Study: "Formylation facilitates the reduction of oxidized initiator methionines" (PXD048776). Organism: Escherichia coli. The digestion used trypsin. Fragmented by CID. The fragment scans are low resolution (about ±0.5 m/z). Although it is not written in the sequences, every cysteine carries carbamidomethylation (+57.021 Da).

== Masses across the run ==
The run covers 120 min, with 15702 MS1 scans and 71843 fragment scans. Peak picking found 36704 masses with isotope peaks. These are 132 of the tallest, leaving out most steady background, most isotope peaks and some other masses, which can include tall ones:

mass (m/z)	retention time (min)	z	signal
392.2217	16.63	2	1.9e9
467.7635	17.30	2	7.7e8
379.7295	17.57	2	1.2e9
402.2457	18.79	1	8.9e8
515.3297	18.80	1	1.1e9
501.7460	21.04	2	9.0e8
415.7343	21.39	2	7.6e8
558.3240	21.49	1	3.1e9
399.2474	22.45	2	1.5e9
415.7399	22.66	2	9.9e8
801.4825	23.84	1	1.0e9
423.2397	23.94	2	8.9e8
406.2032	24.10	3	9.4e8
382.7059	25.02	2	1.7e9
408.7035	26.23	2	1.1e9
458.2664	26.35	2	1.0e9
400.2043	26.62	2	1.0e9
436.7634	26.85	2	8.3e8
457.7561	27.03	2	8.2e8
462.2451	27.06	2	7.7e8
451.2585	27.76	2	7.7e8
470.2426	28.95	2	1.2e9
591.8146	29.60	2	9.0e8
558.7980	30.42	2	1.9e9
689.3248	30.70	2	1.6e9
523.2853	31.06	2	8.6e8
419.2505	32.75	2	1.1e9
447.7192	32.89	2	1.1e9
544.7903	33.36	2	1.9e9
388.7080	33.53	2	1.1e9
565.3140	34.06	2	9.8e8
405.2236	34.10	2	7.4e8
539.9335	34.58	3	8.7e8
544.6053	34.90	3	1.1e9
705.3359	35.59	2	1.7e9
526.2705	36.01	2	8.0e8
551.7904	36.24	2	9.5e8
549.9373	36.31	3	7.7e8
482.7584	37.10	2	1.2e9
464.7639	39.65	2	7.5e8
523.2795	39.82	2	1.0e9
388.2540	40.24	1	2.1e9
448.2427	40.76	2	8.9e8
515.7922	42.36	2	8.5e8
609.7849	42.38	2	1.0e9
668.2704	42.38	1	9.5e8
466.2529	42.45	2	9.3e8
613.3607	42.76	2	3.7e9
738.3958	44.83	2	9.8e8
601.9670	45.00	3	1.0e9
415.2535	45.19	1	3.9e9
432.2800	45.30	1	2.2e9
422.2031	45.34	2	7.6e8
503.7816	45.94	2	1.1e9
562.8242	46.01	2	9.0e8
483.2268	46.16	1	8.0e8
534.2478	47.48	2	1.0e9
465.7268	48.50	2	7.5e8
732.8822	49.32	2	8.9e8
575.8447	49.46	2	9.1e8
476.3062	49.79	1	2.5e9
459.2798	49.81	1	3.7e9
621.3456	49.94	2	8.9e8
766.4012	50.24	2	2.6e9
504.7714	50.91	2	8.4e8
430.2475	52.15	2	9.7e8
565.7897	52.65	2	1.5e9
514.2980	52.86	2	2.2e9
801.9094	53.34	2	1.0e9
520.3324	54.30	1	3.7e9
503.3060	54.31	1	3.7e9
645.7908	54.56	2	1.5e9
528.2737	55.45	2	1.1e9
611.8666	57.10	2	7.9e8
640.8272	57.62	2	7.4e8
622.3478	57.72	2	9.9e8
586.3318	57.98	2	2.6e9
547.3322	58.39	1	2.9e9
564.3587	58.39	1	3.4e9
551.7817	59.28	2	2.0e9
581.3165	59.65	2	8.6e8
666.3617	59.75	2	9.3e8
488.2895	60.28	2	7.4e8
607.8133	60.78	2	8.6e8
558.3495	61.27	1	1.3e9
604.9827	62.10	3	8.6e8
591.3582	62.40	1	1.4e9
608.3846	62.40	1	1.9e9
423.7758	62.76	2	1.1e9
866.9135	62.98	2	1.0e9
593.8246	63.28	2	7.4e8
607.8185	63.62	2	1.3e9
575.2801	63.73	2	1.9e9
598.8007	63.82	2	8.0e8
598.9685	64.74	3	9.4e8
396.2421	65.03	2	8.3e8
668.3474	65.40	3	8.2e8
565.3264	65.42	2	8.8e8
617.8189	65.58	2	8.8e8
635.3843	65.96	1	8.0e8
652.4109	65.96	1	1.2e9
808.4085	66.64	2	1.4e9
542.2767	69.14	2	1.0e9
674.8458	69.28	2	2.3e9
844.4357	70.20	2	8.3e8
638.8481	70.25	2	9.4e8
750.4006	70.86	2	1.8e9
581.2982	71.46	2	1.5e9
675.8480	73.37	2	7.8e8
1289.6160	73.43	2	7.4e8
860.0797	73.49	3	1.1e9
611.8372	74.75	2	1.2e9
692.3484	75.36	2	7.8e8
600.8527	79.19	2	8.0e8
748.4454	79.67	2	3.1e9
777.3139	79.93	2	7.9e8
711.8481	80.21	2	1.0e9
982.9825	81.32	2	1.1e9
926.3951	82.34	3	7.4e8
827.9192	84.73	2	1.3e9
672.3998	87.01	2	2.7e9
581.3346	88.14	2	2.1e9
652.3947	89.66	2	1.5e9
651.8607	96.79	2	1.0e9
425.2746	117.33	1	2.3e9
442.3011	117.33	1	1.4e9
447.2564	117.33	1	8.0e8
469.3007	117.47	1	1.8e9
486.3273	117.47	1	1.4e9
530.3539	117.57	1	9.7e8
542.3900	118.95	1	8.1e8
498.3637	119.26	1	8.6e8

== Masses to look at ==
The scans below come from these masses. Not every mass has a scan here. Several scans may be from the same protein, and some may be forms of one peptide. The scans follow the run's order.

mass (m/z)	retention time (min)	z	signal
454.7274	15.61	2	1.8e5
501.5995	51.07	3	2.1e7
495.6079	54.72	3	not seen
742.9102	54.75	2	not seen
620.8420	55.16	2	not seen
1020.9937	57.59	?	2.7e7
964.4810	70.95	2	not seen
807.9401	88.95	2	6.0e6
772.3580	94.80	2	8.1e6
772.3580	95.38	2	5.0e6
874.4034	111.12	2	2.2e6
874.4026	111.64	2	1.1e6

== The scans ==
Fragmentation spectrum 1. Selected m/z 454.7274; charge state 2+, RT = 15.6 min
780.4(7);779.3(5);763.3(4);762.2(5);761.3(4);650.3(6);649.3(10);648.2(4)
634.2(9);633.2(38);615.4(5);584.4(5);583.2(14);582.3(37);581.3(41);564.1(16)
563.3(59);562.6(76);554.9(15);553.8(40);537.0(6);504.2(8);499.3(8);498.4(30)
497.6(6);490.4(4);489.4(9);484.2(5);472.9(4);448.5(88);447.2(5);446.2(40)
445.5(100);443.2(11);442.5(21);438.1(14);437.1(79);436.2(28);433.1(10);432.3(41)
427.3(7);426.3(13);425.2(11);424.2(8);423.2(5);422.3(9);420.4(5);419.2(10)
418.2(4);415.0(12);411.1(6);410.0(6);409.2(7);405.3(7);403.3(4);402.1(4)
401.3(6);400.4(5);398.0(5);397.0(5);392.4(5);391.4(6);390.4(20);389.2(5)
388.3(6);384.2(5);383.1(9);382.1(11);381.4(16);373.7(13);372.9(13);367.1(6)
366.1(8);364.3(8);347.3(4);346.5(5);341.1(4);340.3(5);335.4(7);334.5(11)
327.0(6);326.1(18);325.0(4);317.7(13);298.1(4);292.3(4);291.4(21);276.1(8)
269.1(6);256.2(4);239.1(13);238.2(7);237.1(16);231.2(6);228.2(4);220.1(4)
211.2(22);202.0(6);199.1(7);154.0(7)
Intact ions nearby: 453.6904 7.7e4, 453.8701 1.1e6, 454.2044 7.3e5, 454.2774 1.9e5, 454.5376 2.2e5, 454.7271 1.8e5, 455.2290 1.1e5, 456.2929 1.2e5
Hits:
- FKEGGNEK [confident]
Protein: 2-dehydro-3-deoxyphosphooctonate aldolase (kdsA, Q8XDE7)
Fragment ions:
504.2 y5
633.2 y6
761.3 y7
762.2 b7
276.1 b2 or y2
445.5 p-H2O++
634.2 y6 iso1

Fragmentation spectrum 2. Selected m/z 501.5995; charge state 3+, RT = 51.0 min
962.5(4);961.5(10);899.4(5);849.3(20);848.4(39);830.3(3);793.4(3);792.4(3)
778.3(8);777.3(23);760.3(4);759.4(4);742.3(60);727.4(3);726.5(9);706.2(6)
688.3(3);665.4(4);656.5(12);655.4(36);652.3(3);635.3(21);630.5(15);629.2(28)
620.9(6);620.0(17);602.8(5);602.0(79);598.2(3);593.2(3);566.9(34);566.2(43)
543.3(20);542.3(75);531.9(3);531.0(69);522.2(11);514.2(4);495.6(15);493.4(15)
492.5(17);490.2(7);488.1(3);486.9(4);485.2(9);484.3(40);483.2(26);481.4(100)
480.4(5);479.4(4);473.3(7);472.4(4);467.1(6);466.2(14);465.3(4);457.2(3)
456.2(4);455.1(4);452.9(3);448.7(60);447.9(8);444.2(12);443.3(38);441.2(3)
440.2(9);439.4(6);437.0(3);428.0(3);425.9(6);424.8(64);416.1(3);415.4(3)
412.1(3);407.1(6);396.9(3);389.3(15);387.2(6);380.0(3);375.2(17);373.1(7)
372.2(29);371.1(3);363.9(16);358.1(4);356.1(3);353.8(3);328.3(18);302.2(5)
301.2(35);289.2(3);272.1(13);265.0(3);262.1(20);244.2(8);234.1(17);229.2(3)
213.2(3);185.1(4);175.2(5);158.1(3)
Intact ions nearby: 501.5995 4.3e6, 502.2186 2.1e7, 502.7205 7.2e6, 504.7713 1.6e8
Hits:
- YTDTPAGAALVAAGPK [confident]
Protein: Phosphoenolpyruvate carboxykinase (ATP) (pckA, P22259)
Fragment ions:
244.2 y2
301.2 y3
372.2 y4
443.3 y5
542.3 y6
655.4 y7
328.3 y7++
726.5 y8
363.9 y8++
620.0 y14++
265.0 b2
706.2 b7
777.3 b8
389.3 b8++
848.4 b9
424.8 b9++
961.5 b10
481.4 b10++
531.0 b11++
566.2 b12++
602.0 b13++
630.5 b14++
688.3 b7-H2O
759.4 b8-H2O
495.6 p-H2O+++
373.1 y4 iso1
444.2 y5 iso1
543.3 y6 iso1
656.5 y7 iso1
727.4 y8 iso1
778.3 b8 iso1
849.3 b9 iso1
962.5 b10 iso1

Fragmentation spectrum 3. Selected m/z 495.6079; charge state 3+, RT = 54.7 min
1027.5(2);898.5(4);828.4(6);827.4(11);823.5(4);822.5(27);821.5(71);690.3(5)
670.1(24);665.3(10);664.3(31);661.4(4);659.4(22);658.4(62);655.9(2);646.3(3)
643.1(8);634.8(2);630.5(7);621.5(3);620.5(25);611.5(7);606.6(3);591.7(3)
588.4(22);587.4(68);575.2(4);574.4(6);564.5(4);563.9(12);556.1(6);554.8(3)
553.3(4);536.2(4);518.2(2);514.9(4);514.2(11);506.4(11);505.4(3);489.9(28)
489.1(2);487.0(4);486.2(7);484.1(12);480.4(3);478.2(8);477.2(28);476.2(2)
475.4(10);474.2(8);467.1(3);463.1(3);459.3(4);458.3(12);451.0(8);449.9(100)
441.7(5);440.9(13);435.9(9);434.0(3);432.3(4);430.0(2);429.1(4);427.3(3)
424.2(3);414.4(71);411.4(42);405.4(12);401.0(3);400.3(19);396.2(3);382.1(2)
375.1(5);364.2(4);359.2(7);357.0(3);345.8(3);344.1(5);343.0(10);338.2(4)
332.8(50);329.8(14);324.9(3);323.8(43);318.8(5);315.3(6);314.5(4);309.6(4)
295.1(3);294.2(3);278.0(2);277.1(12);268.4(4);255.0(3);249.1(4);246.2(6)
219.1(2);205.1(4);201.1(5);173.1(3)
Hits:
- SLHPTQYAEVLVK [confident]
Protein: Phosphoenolpyruvate carboxykinase (ATP) (pckA, P22259)
Fragment ions:
246.2 y2
359.2 y3
458.3 y4
587.4 y5
658.4 y6
329.8 y6++
821.5 y7
411.4 y7++
475.4 y8++
643.1 y11++
201.1 b2
338.2 b3
536.2 b5
664.3 b6
332.8 b6++
827.4 b7
414.4 b7++
898.5 b8
449.9 b8++
1027.5 b9
514.2 b9++
563.9 b10++
620.5 b11++
670.1 b12++
323.8 b6-H2O++
440.9 b8-H2O++
173.1 a2
489.9 p-H2O+++
459.3 y4 iso1
588.4 y5 iso1
659.4 y6 iso1
665.3 b6 iso1
822.5 y7 iso1
828.4 b7 iso1

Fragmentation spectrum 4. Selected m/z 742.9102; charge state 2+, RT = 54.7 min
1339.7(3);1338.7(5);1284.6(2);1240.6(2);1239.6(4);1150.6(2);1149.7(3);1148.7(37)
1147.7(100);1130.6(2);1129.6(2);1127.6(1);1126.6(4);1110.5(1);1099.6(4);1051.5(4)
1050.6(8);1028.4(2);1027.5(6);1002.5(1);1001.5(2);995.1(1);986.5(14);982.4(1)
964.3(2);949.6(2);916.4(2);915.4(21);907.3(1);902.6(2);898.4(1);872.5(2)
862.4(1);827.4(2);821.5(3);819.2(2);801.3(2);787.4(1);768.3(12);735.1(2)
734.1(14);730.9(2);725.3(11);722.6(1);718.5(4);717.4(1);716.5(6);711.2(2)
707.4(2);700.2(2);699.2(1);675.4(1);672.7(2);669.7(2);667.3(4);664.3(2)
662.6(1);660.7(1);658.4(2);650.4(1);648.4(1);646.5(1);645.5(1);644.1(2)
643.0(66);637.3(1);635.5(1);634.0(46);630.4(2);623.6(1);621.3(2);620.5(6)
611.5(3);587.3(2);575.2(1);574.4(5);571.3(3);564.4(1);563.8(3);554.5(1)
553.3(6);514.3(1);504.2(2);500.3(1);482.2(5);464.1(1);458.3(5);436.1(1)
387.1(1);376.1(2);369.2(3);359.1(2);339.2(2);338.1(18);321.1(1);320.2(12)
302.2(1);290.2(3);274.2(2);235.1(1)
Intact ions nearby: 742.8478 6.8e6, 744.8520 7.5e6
Same neutral mass as scan 3, in a different charge state and at about the same time. Recurring here: that scan's b3, b6, b7, b9, y4, y6, y7 and y11++.
Hits:
- SLHPTQYAEVLVK [confident]
Protein: Phosphoenolpyruvate carboxykinase (ATP) (pckA, P22259)
Fragment ions:
458.3 y4
658.4 y6
821.5 y7
949.6 y8
1050.6 y9
1147.7 y10
574.4 y10++
643.0 y11++
338.1 b3
664.3 b6
827.4 b7
1027.5 b9
1126.6 b10
1239.6 b11
1338.7 b12
634.0 y11-H2O++
320.2 b3-H2O
734.1 p-H2O++
1028.4 b9 iso1
1051.5 y9 iso1
1127.6 b10 iso1
1148.7 y10 iso1
1240.6 b11 iso1
1339.7 b12 iso1

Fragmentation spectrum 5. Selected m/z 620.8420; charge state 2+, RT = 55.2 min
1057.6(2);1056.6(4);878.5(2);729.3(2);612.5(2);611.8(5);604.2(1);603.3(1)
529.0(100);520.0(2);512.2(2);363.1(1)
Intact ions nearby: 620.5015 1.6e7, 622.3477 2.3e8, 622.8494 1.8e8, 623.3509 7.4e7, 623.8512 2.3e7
Hits:
- AIPTELPGVDTK [leaning]
Protein: Phosphoenolpyruvate carboxykinase (ATP) (pckA, P22259), if the peptide is right
Fragment ions:
363.1 y3
1056.6 y10
529.0 y10++
512.2 b5
878.5 b9
520.0 y10-H2O++
611.8 p-H2O++
1057.6 y10 iso1

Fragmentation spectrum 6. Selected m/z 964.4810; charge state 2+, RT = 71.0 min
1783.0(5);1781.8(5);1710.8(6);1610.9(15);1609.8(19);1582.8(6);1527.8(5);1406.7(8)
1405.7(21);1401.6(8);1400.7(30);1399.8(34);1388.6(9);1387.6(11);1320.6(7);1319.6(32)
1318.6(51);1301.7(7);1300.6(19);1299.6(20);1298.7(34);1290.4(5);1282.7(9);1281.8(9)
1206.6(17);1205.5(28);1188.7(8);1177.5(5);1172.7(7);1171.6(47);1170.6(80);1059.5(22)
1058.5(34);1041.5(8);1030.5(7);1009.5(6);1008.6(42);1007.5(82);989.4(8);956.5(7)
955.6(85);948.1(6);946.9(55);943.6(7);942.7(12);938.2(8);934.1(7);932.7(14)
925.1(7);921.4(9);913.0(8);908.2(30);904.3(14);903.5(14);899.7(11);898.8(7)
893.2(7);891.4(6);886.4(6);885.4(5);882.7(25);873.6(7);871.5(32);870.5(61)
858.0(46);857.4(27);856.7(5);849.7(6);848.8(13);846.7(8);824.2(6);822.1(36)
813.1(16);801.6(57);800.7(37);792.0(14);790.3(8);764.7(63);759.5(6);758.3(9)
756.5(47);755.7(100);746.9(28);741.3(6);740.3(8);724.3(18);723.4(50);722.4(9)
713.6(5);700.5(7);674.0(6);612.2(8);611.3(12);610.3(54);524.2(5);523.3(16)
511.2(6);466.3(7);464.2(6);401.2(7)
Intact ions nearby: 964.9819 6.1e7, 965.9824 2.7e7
Hits:
- LTADQTQYHFLSGFTAK [confident]
Protein: Phosphoenolpyruvate carboxykinase (ATP) (pckA, P22259)
Fragment ions:
466.3 y4
523.3 y5
610.3 y6
723.4 y7
870.5 y8
1007.5 y9
1170.6 y10
1298.7 y11
1399.8 y12
700.5 y12++
1527.8 y13
764.7 y13++
822.1 y14++
857.4 y15++
908.2 y16++
401.2 b4
758.3 b7
921.4 b8
1058.5 b9
1205.5 b10
1318.6 b11
1405.7 b12
1609.8 b14
1710.8 b15
1781.8 b16
511.2 b5-H2O
740.3 b7-H2O
903.5 b8-H2O
1041.5 b9-NH3
1188.7 b10-NH3
1387.6 b12-H2O
1030.5 a9
1177.5 a10
955.6 p-H2O++
524.2 y5 iso1
611.3 y6 iso1
724.3 y7 iso1
871.5 y8 iso1
1008.6 y9 iso1
1059.5 b9 iso1
1171.6 y10 iso1
1206.6 b10 iso1
1299.6 y11 iso1
1319.6 b11 iso1
1400.7 y12 iso1
1406.7 b12 iso1
1610.9 b14 iso1

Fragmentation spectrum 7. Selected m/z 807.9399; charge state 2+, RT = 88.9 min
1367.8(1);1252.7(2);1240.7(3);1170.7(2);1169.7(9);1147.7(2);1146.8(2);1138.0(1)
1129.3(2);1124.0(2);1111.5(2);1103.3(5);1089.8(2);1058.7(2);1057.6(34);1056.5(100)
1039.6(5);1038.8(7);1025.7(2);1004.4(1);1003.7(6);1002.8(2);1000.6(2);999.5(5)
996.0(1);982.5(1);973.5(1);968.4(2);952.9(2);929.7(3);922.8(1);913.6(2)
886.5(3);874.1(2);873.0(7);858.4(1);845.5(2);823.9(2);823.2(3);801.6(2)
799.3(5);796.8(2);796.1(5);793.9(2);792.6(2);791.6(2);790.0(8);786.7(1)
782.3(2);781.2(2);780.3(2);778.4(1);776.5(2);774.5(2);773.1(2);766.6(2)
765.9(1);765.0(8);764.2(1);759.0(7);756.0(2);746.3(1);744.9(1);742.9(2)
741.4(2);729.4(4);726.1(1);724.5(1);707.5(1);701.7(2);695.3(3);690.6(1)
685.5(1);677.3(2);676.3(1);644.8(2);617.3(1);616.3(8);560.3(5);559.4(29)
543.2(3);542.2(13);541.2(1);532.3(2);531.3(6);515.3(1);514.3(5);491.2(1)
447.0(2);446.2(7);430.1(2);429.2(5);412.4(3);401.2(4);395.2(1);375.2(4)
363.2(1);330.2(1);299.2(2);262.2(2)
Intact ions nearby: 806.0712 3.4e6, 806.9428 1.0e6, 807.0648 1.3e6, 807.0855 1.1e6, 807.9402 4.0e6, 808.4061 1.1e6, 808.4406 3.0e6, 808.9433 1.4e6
Hits:
- FNLAIPTELPGVDTK [confident]
Protein: Phosphoenolpyruvate carboxykinase (ATP) (pckA, P22259)
Fragment ions:
616.3 y6
1056.5 y10
1169.7 y11
1240.7 y12
677.3 y13++
262.2 b2
375.2 b3
446.2 b4
559.4 b5
886.5 b8
999.5 b9
1252.7 b12
429.2 b4-NH3
542.2 b5-NH3
531.3 a5
430.1 b4-NH3 iso1
447.0 b4 iso1
543.2 b5-NH3 iso1
560.3 b5 iso1
617.3 y6 iso1
1000.6 b9 iso1
1057.6 y10 iso1
1170.7 y11 iso1

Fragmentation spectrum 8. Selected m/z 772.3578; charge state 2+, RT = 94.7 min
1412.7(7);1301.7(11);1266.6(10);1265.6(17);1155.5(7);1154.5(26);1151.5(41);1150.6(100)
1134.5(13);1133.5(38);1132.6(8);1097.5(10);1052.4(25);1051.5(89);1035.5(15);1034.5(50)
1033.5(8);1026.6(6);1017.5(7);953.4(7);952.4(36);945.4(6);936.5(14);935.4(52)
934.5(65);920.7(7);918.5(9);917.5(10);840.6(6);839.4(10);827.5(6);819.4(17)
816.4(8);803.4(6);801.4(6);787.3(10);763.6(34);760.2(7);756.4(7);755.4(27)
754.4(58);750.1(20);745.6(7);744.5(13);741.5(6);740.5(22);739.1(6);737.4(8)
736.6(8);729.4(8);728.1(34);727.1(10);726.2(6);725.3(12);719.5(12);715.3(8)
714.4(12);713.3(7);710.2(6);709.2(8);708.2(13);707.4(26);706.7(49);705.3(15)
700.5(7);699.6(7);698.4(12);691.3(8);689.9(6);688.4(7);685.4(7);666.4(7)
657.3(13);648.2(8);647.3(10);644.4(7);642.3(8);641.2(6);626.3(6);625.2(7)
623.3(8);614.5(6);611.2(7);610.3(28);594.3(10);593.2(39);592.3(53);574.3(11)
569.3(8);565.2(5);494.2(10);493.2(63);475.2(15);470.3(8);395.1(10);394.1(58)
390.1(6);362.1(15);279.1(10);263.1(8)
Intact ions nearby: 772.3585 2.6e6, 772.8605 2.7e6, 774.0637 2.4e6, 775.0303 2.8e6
Hits:
- GANFGYDNLVVDM[Oxidation]L [confident]
Protein: 2-dehydro-3-deoxyphosphooctonate aldolase (kdsA, Q8XDE7)
Fragment ions:
279.1 y2
394.1 y3
493.2 y4
592.3 y5
705.3 y6
819.4 y7
934.5 y8
1097.5 y9
1154.5 y10
1301.7 y11
390.1 b4
610.3 b6
725.3 b7
839.4 b8
952.4 b9
1051.5 b10
1150.6 b11
1265.6 b12
1412.7 b13
475.2 y4-H2O
574.3 y5-H2O
688.4 y6-NH3
801.4 y7-H2O
917.5 y8-NH3
707.4 b7-H2O
1033.5 b10-H2O
1034.5 b10-NH3
1132.6 b11-H2O
1133.5 b11-NH3
362.1 a4
763.6 p-H2O++
395.1 y3 iso1
494.2 y4 iso1
611.2 b6 iso1
708.2 b7-H2O iso1
726.2 b7 iso1
953.4 b9 iso1
1035.5 b10-NH3 iso1
1052.4 b10 iso1
1134.5 b11-NH3 iso1
1151.5 b11 iso1
1155.5 y10 iso1
1266.6 b12 iso1

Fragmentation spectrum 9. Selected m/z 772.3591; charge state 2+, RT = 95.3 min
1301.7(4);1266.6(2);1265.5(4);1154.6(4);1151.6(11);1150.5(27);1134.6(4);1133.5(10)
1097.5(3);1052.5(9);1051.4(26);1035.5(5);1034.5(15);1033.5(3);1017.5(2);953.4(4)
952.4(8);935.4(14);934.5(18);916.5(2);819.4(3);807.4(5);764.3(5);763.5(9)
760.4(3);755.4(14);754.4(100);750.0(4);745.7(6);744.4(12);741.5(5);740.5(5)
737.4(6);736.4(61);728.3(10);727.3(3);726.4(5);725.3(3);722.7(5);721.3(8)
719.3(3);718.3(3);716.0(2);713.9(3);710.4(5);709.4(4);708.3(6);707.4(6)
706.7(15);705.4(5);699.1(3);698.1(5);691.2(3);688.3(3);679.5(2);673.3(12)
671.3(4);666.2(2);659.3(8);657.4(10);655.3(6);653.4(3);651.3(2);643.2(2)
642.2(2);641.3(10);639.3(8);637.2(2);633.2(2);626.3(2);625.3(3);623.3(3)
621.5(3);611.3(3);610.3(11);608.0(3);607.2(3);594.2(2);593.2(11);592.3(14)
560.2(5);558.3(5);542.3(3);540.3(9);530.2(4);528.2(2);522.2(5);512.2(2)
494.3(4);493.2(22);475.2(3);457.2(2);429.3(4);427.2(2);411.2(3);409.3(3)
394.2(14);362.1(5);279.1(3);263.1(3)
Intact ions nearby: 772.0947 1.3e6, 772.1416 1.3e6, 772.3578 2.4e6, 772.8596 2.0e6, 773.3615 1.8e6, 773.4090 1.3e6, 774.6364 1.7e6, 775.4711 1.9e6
Same precursor as scan 8. The peaks in common include scan 8's y3, y4, y6, y7, y8, y9, y10 and y11.
Hits:
- GANFGYDNLVVDM[Oxidation]L [confident]
Protein: 2-dehydro-3-deoxyphosphooctonate aldolase (kdsA, Q8XDE7)
Fragment ions:
279.1 y2
394.2 y3
493.2 y4
705.4 y6
819.4 y7
934.5 y8
1097.5 y9
1154.6 y10
1301.7 y11
610.3 b6
725.3 b7
952.4 b9
1051.4 b10
1150.5 b11
1265.5 b12
475.2 y4-H2O
916.5 y8-H2O
429.3 b5-H2O
707.4 b7-H2O
708.3 b7-NH3
1033.5 b10-H2O
1034.5 b10-NH3
1133.5 b11-NH3
362.1 a4
592.3 y5 or b6-H2O
763.5 p-H2O++
494.3 y4 iso1
611.3 b6 iso1
953.4 b9 iso1
1035.5 b10-NH3 iso1
1052.5 b10 iso1
1134.6 b11-NH3 iso1
1151.6 b11 iso1
1266.6 b12 iso1

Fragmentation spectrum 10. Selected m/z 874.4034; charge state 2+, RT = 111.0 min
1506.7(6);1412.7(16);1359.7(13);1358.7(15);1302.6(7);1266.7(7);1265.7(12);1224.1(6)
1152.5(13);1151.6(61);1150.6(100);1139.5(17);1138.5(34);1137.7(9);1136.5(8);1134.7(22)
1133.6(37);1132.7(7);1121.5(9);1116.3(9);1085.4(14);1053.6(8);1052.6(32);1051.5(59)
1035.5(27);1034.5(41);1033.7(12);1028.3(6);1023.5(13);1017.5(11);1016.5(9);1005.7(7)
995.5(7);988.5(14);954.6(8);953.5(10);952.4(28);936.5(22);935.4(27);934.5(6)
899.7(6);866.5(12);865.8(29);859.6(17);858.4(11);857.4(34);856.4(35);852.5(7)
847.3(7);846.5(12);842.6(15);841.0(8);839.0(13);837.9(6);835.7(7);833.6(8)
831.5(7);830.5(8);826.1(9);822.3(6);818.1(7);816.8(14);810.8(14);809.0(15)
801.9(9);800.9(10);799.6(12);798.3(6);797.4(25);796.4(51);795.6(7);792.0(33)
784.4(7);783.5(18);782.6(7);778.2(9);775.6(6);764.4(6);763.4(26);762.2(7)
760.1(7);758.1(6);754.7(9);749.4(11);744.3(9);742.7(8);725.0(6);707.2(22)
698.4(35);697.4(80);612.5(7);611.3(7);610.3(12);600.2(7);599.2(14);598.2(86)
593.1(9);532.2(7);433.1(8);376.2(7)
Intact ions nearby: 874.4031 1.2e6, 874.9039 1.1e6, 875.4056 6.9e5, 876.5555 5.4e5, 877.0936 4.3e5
Against scan 9, the neutral mass is about 204.09 Da heavier. Recurring here: scan 9's b6, b9, b10, b11 and b12. Shifted by that mass: that scan's y3 to 598.2 (y5 here), y4 to 697.4 (y6 here), y7 to 1023.5 (y9 here), y8 to 1138.5 (y10 here), y10 to 1358.7 (y12 here).
Hits:
- GANFGYDNLVVDM[Oxidation]LGF [confident]
Protein: 2-dehydro-3-deoxyphosphooctonate aldolase (kdsA, Q8XDE7)
Fragment ions:
598.2 y5
697.4 y6
796.4 y7
1023.5 y9
1138.5 y10
1358.7 y12
610.3 b6
952.4 b9
1051.5 b10
1150.6 b11
1265.7 b12
1412.7 b13
1121.5 y10-NH3
822.3 b8-NH3
934.5 b9-H2O
935.4 b9-NH3
1133.6 b11-NH3
599.2 y5 iso1
698.4 y6 iso1
797.4 y7 iso1
953.5 b9 iso1
1052.6 b10 iso1
1134.7 b11-NH3 iso1
1139.5 y10 iso1
1151.6 b11 iso1
1266.7 b12 iso1
1359.7 y12 iso1

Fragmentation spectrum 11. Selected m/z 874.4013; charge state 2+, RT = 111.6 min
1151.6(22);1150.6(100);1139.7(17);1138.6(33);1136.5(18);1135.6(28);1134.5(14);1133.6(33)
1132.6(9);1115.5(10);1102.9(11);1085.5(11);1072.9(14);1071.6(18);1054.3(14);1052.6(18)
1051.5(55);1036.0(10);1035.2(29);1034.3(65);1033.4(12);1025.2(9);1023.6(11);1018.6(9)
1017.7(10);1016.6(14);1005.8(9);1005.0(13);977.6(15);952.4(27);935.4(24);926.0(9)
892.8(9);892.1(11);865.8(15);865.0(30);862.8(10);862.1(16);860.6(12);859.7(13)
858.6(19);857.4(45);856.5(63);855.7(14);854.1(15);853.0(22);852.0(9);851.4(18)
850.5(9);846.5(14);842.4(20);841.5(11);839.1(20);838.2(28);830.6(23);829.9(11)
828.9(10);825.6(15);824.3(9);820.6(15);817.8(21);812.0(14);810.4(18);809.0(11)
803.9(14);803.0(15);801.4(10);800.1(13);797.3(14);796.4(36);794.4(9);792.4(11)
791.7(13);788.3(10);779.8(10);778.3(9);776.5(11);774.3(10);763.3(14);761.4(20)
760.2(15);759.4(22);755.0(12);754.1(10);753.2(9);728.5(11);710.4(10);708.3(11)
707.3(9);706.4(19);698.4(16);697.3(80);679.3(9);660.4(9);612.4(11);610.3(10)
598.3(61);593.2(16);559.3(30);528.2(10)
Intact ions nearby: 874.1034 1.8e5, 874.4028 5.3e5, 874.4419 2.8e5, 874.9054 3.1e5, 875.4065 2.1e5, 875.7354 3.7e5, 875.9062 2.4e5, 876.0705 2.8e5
The same precursor as scan 10. Shared peaks include that scan's b9, b10, b11, y5, y6, y7, y9 and y10.
Hits:
- GANFGYDNLVVDM[Oxidation]LGF [fairly confident]
Protein: 2-dehydro-3-deoxyphosphooctonate aldolase (kdsA, Q8XDE7)
Fragment ions:
598.3 y5
697.3 y6
796.4 y7
1023.6 y9
1138.6 y10
610.3 b6
952.4 b9
1051.5 b10
1150.6 b11
679.3 y6-H2O
593.2 b6-NH3
708.3 b7-NH3
935.4 b9-NH3
1132.6 b11-H2O
1133.6 b11-NH3
698.4 y6 iso1
797.3 y7 iso1
1052.6 b10 iso1
1134.5 b11-NH3 iso1
1139.7 y10 iso1
1151.6 b11 iso1

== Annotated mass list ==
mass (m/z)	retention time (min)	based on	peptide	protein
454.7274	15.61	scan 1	FKEGGNEK	kdsA
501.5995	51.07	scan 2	YTDTPAGAALVAAGPK	pckA
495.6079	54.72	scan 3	SLHPTQYAEVLVK	pckA
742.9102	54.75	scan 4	SLHPTQYAEVLVK	pckA
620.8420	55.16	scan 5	AIPTELPGVDTK (uncertain)	pckA, if the peptide is right
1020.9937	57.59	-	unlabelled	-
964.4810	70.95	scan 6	LTADQTQYHFLSGFTAK	pckA
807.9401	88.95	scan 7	FNLAIPTELPGVDTK	pckA
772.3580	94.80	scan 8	GANFGYDNLVVDM[Oxidation]L	kdsA
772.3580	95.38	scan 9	GANFGYDNLVVDM[Oxidation]L	kdsA
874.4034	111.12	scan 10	GANFGYDNLVVDM[Oxidation]LGF	kdsA
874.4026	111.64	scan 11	GANFGYDNLVVDM[Oxidation]LGF	kdsA

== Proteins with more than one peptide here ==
- Scans 1, 8, 9, 10 and 11: 3 peptides of 2-dehydro-3-deoxyphosphooctonate aldolase (kdsA, Q8XDE7). These scans cover residues 155-162 and 169-184 of its 284 residues.
- Scans 2, 3, 4, 6 and 7: 4 peptides of Phosphoenolpyruvate carboxykinase (ATP) (pckA, P22259). These scans cover residues 374-390, 415-427, 478-492 and 524-539 of its 540 residues. Scan 5 may belong here too.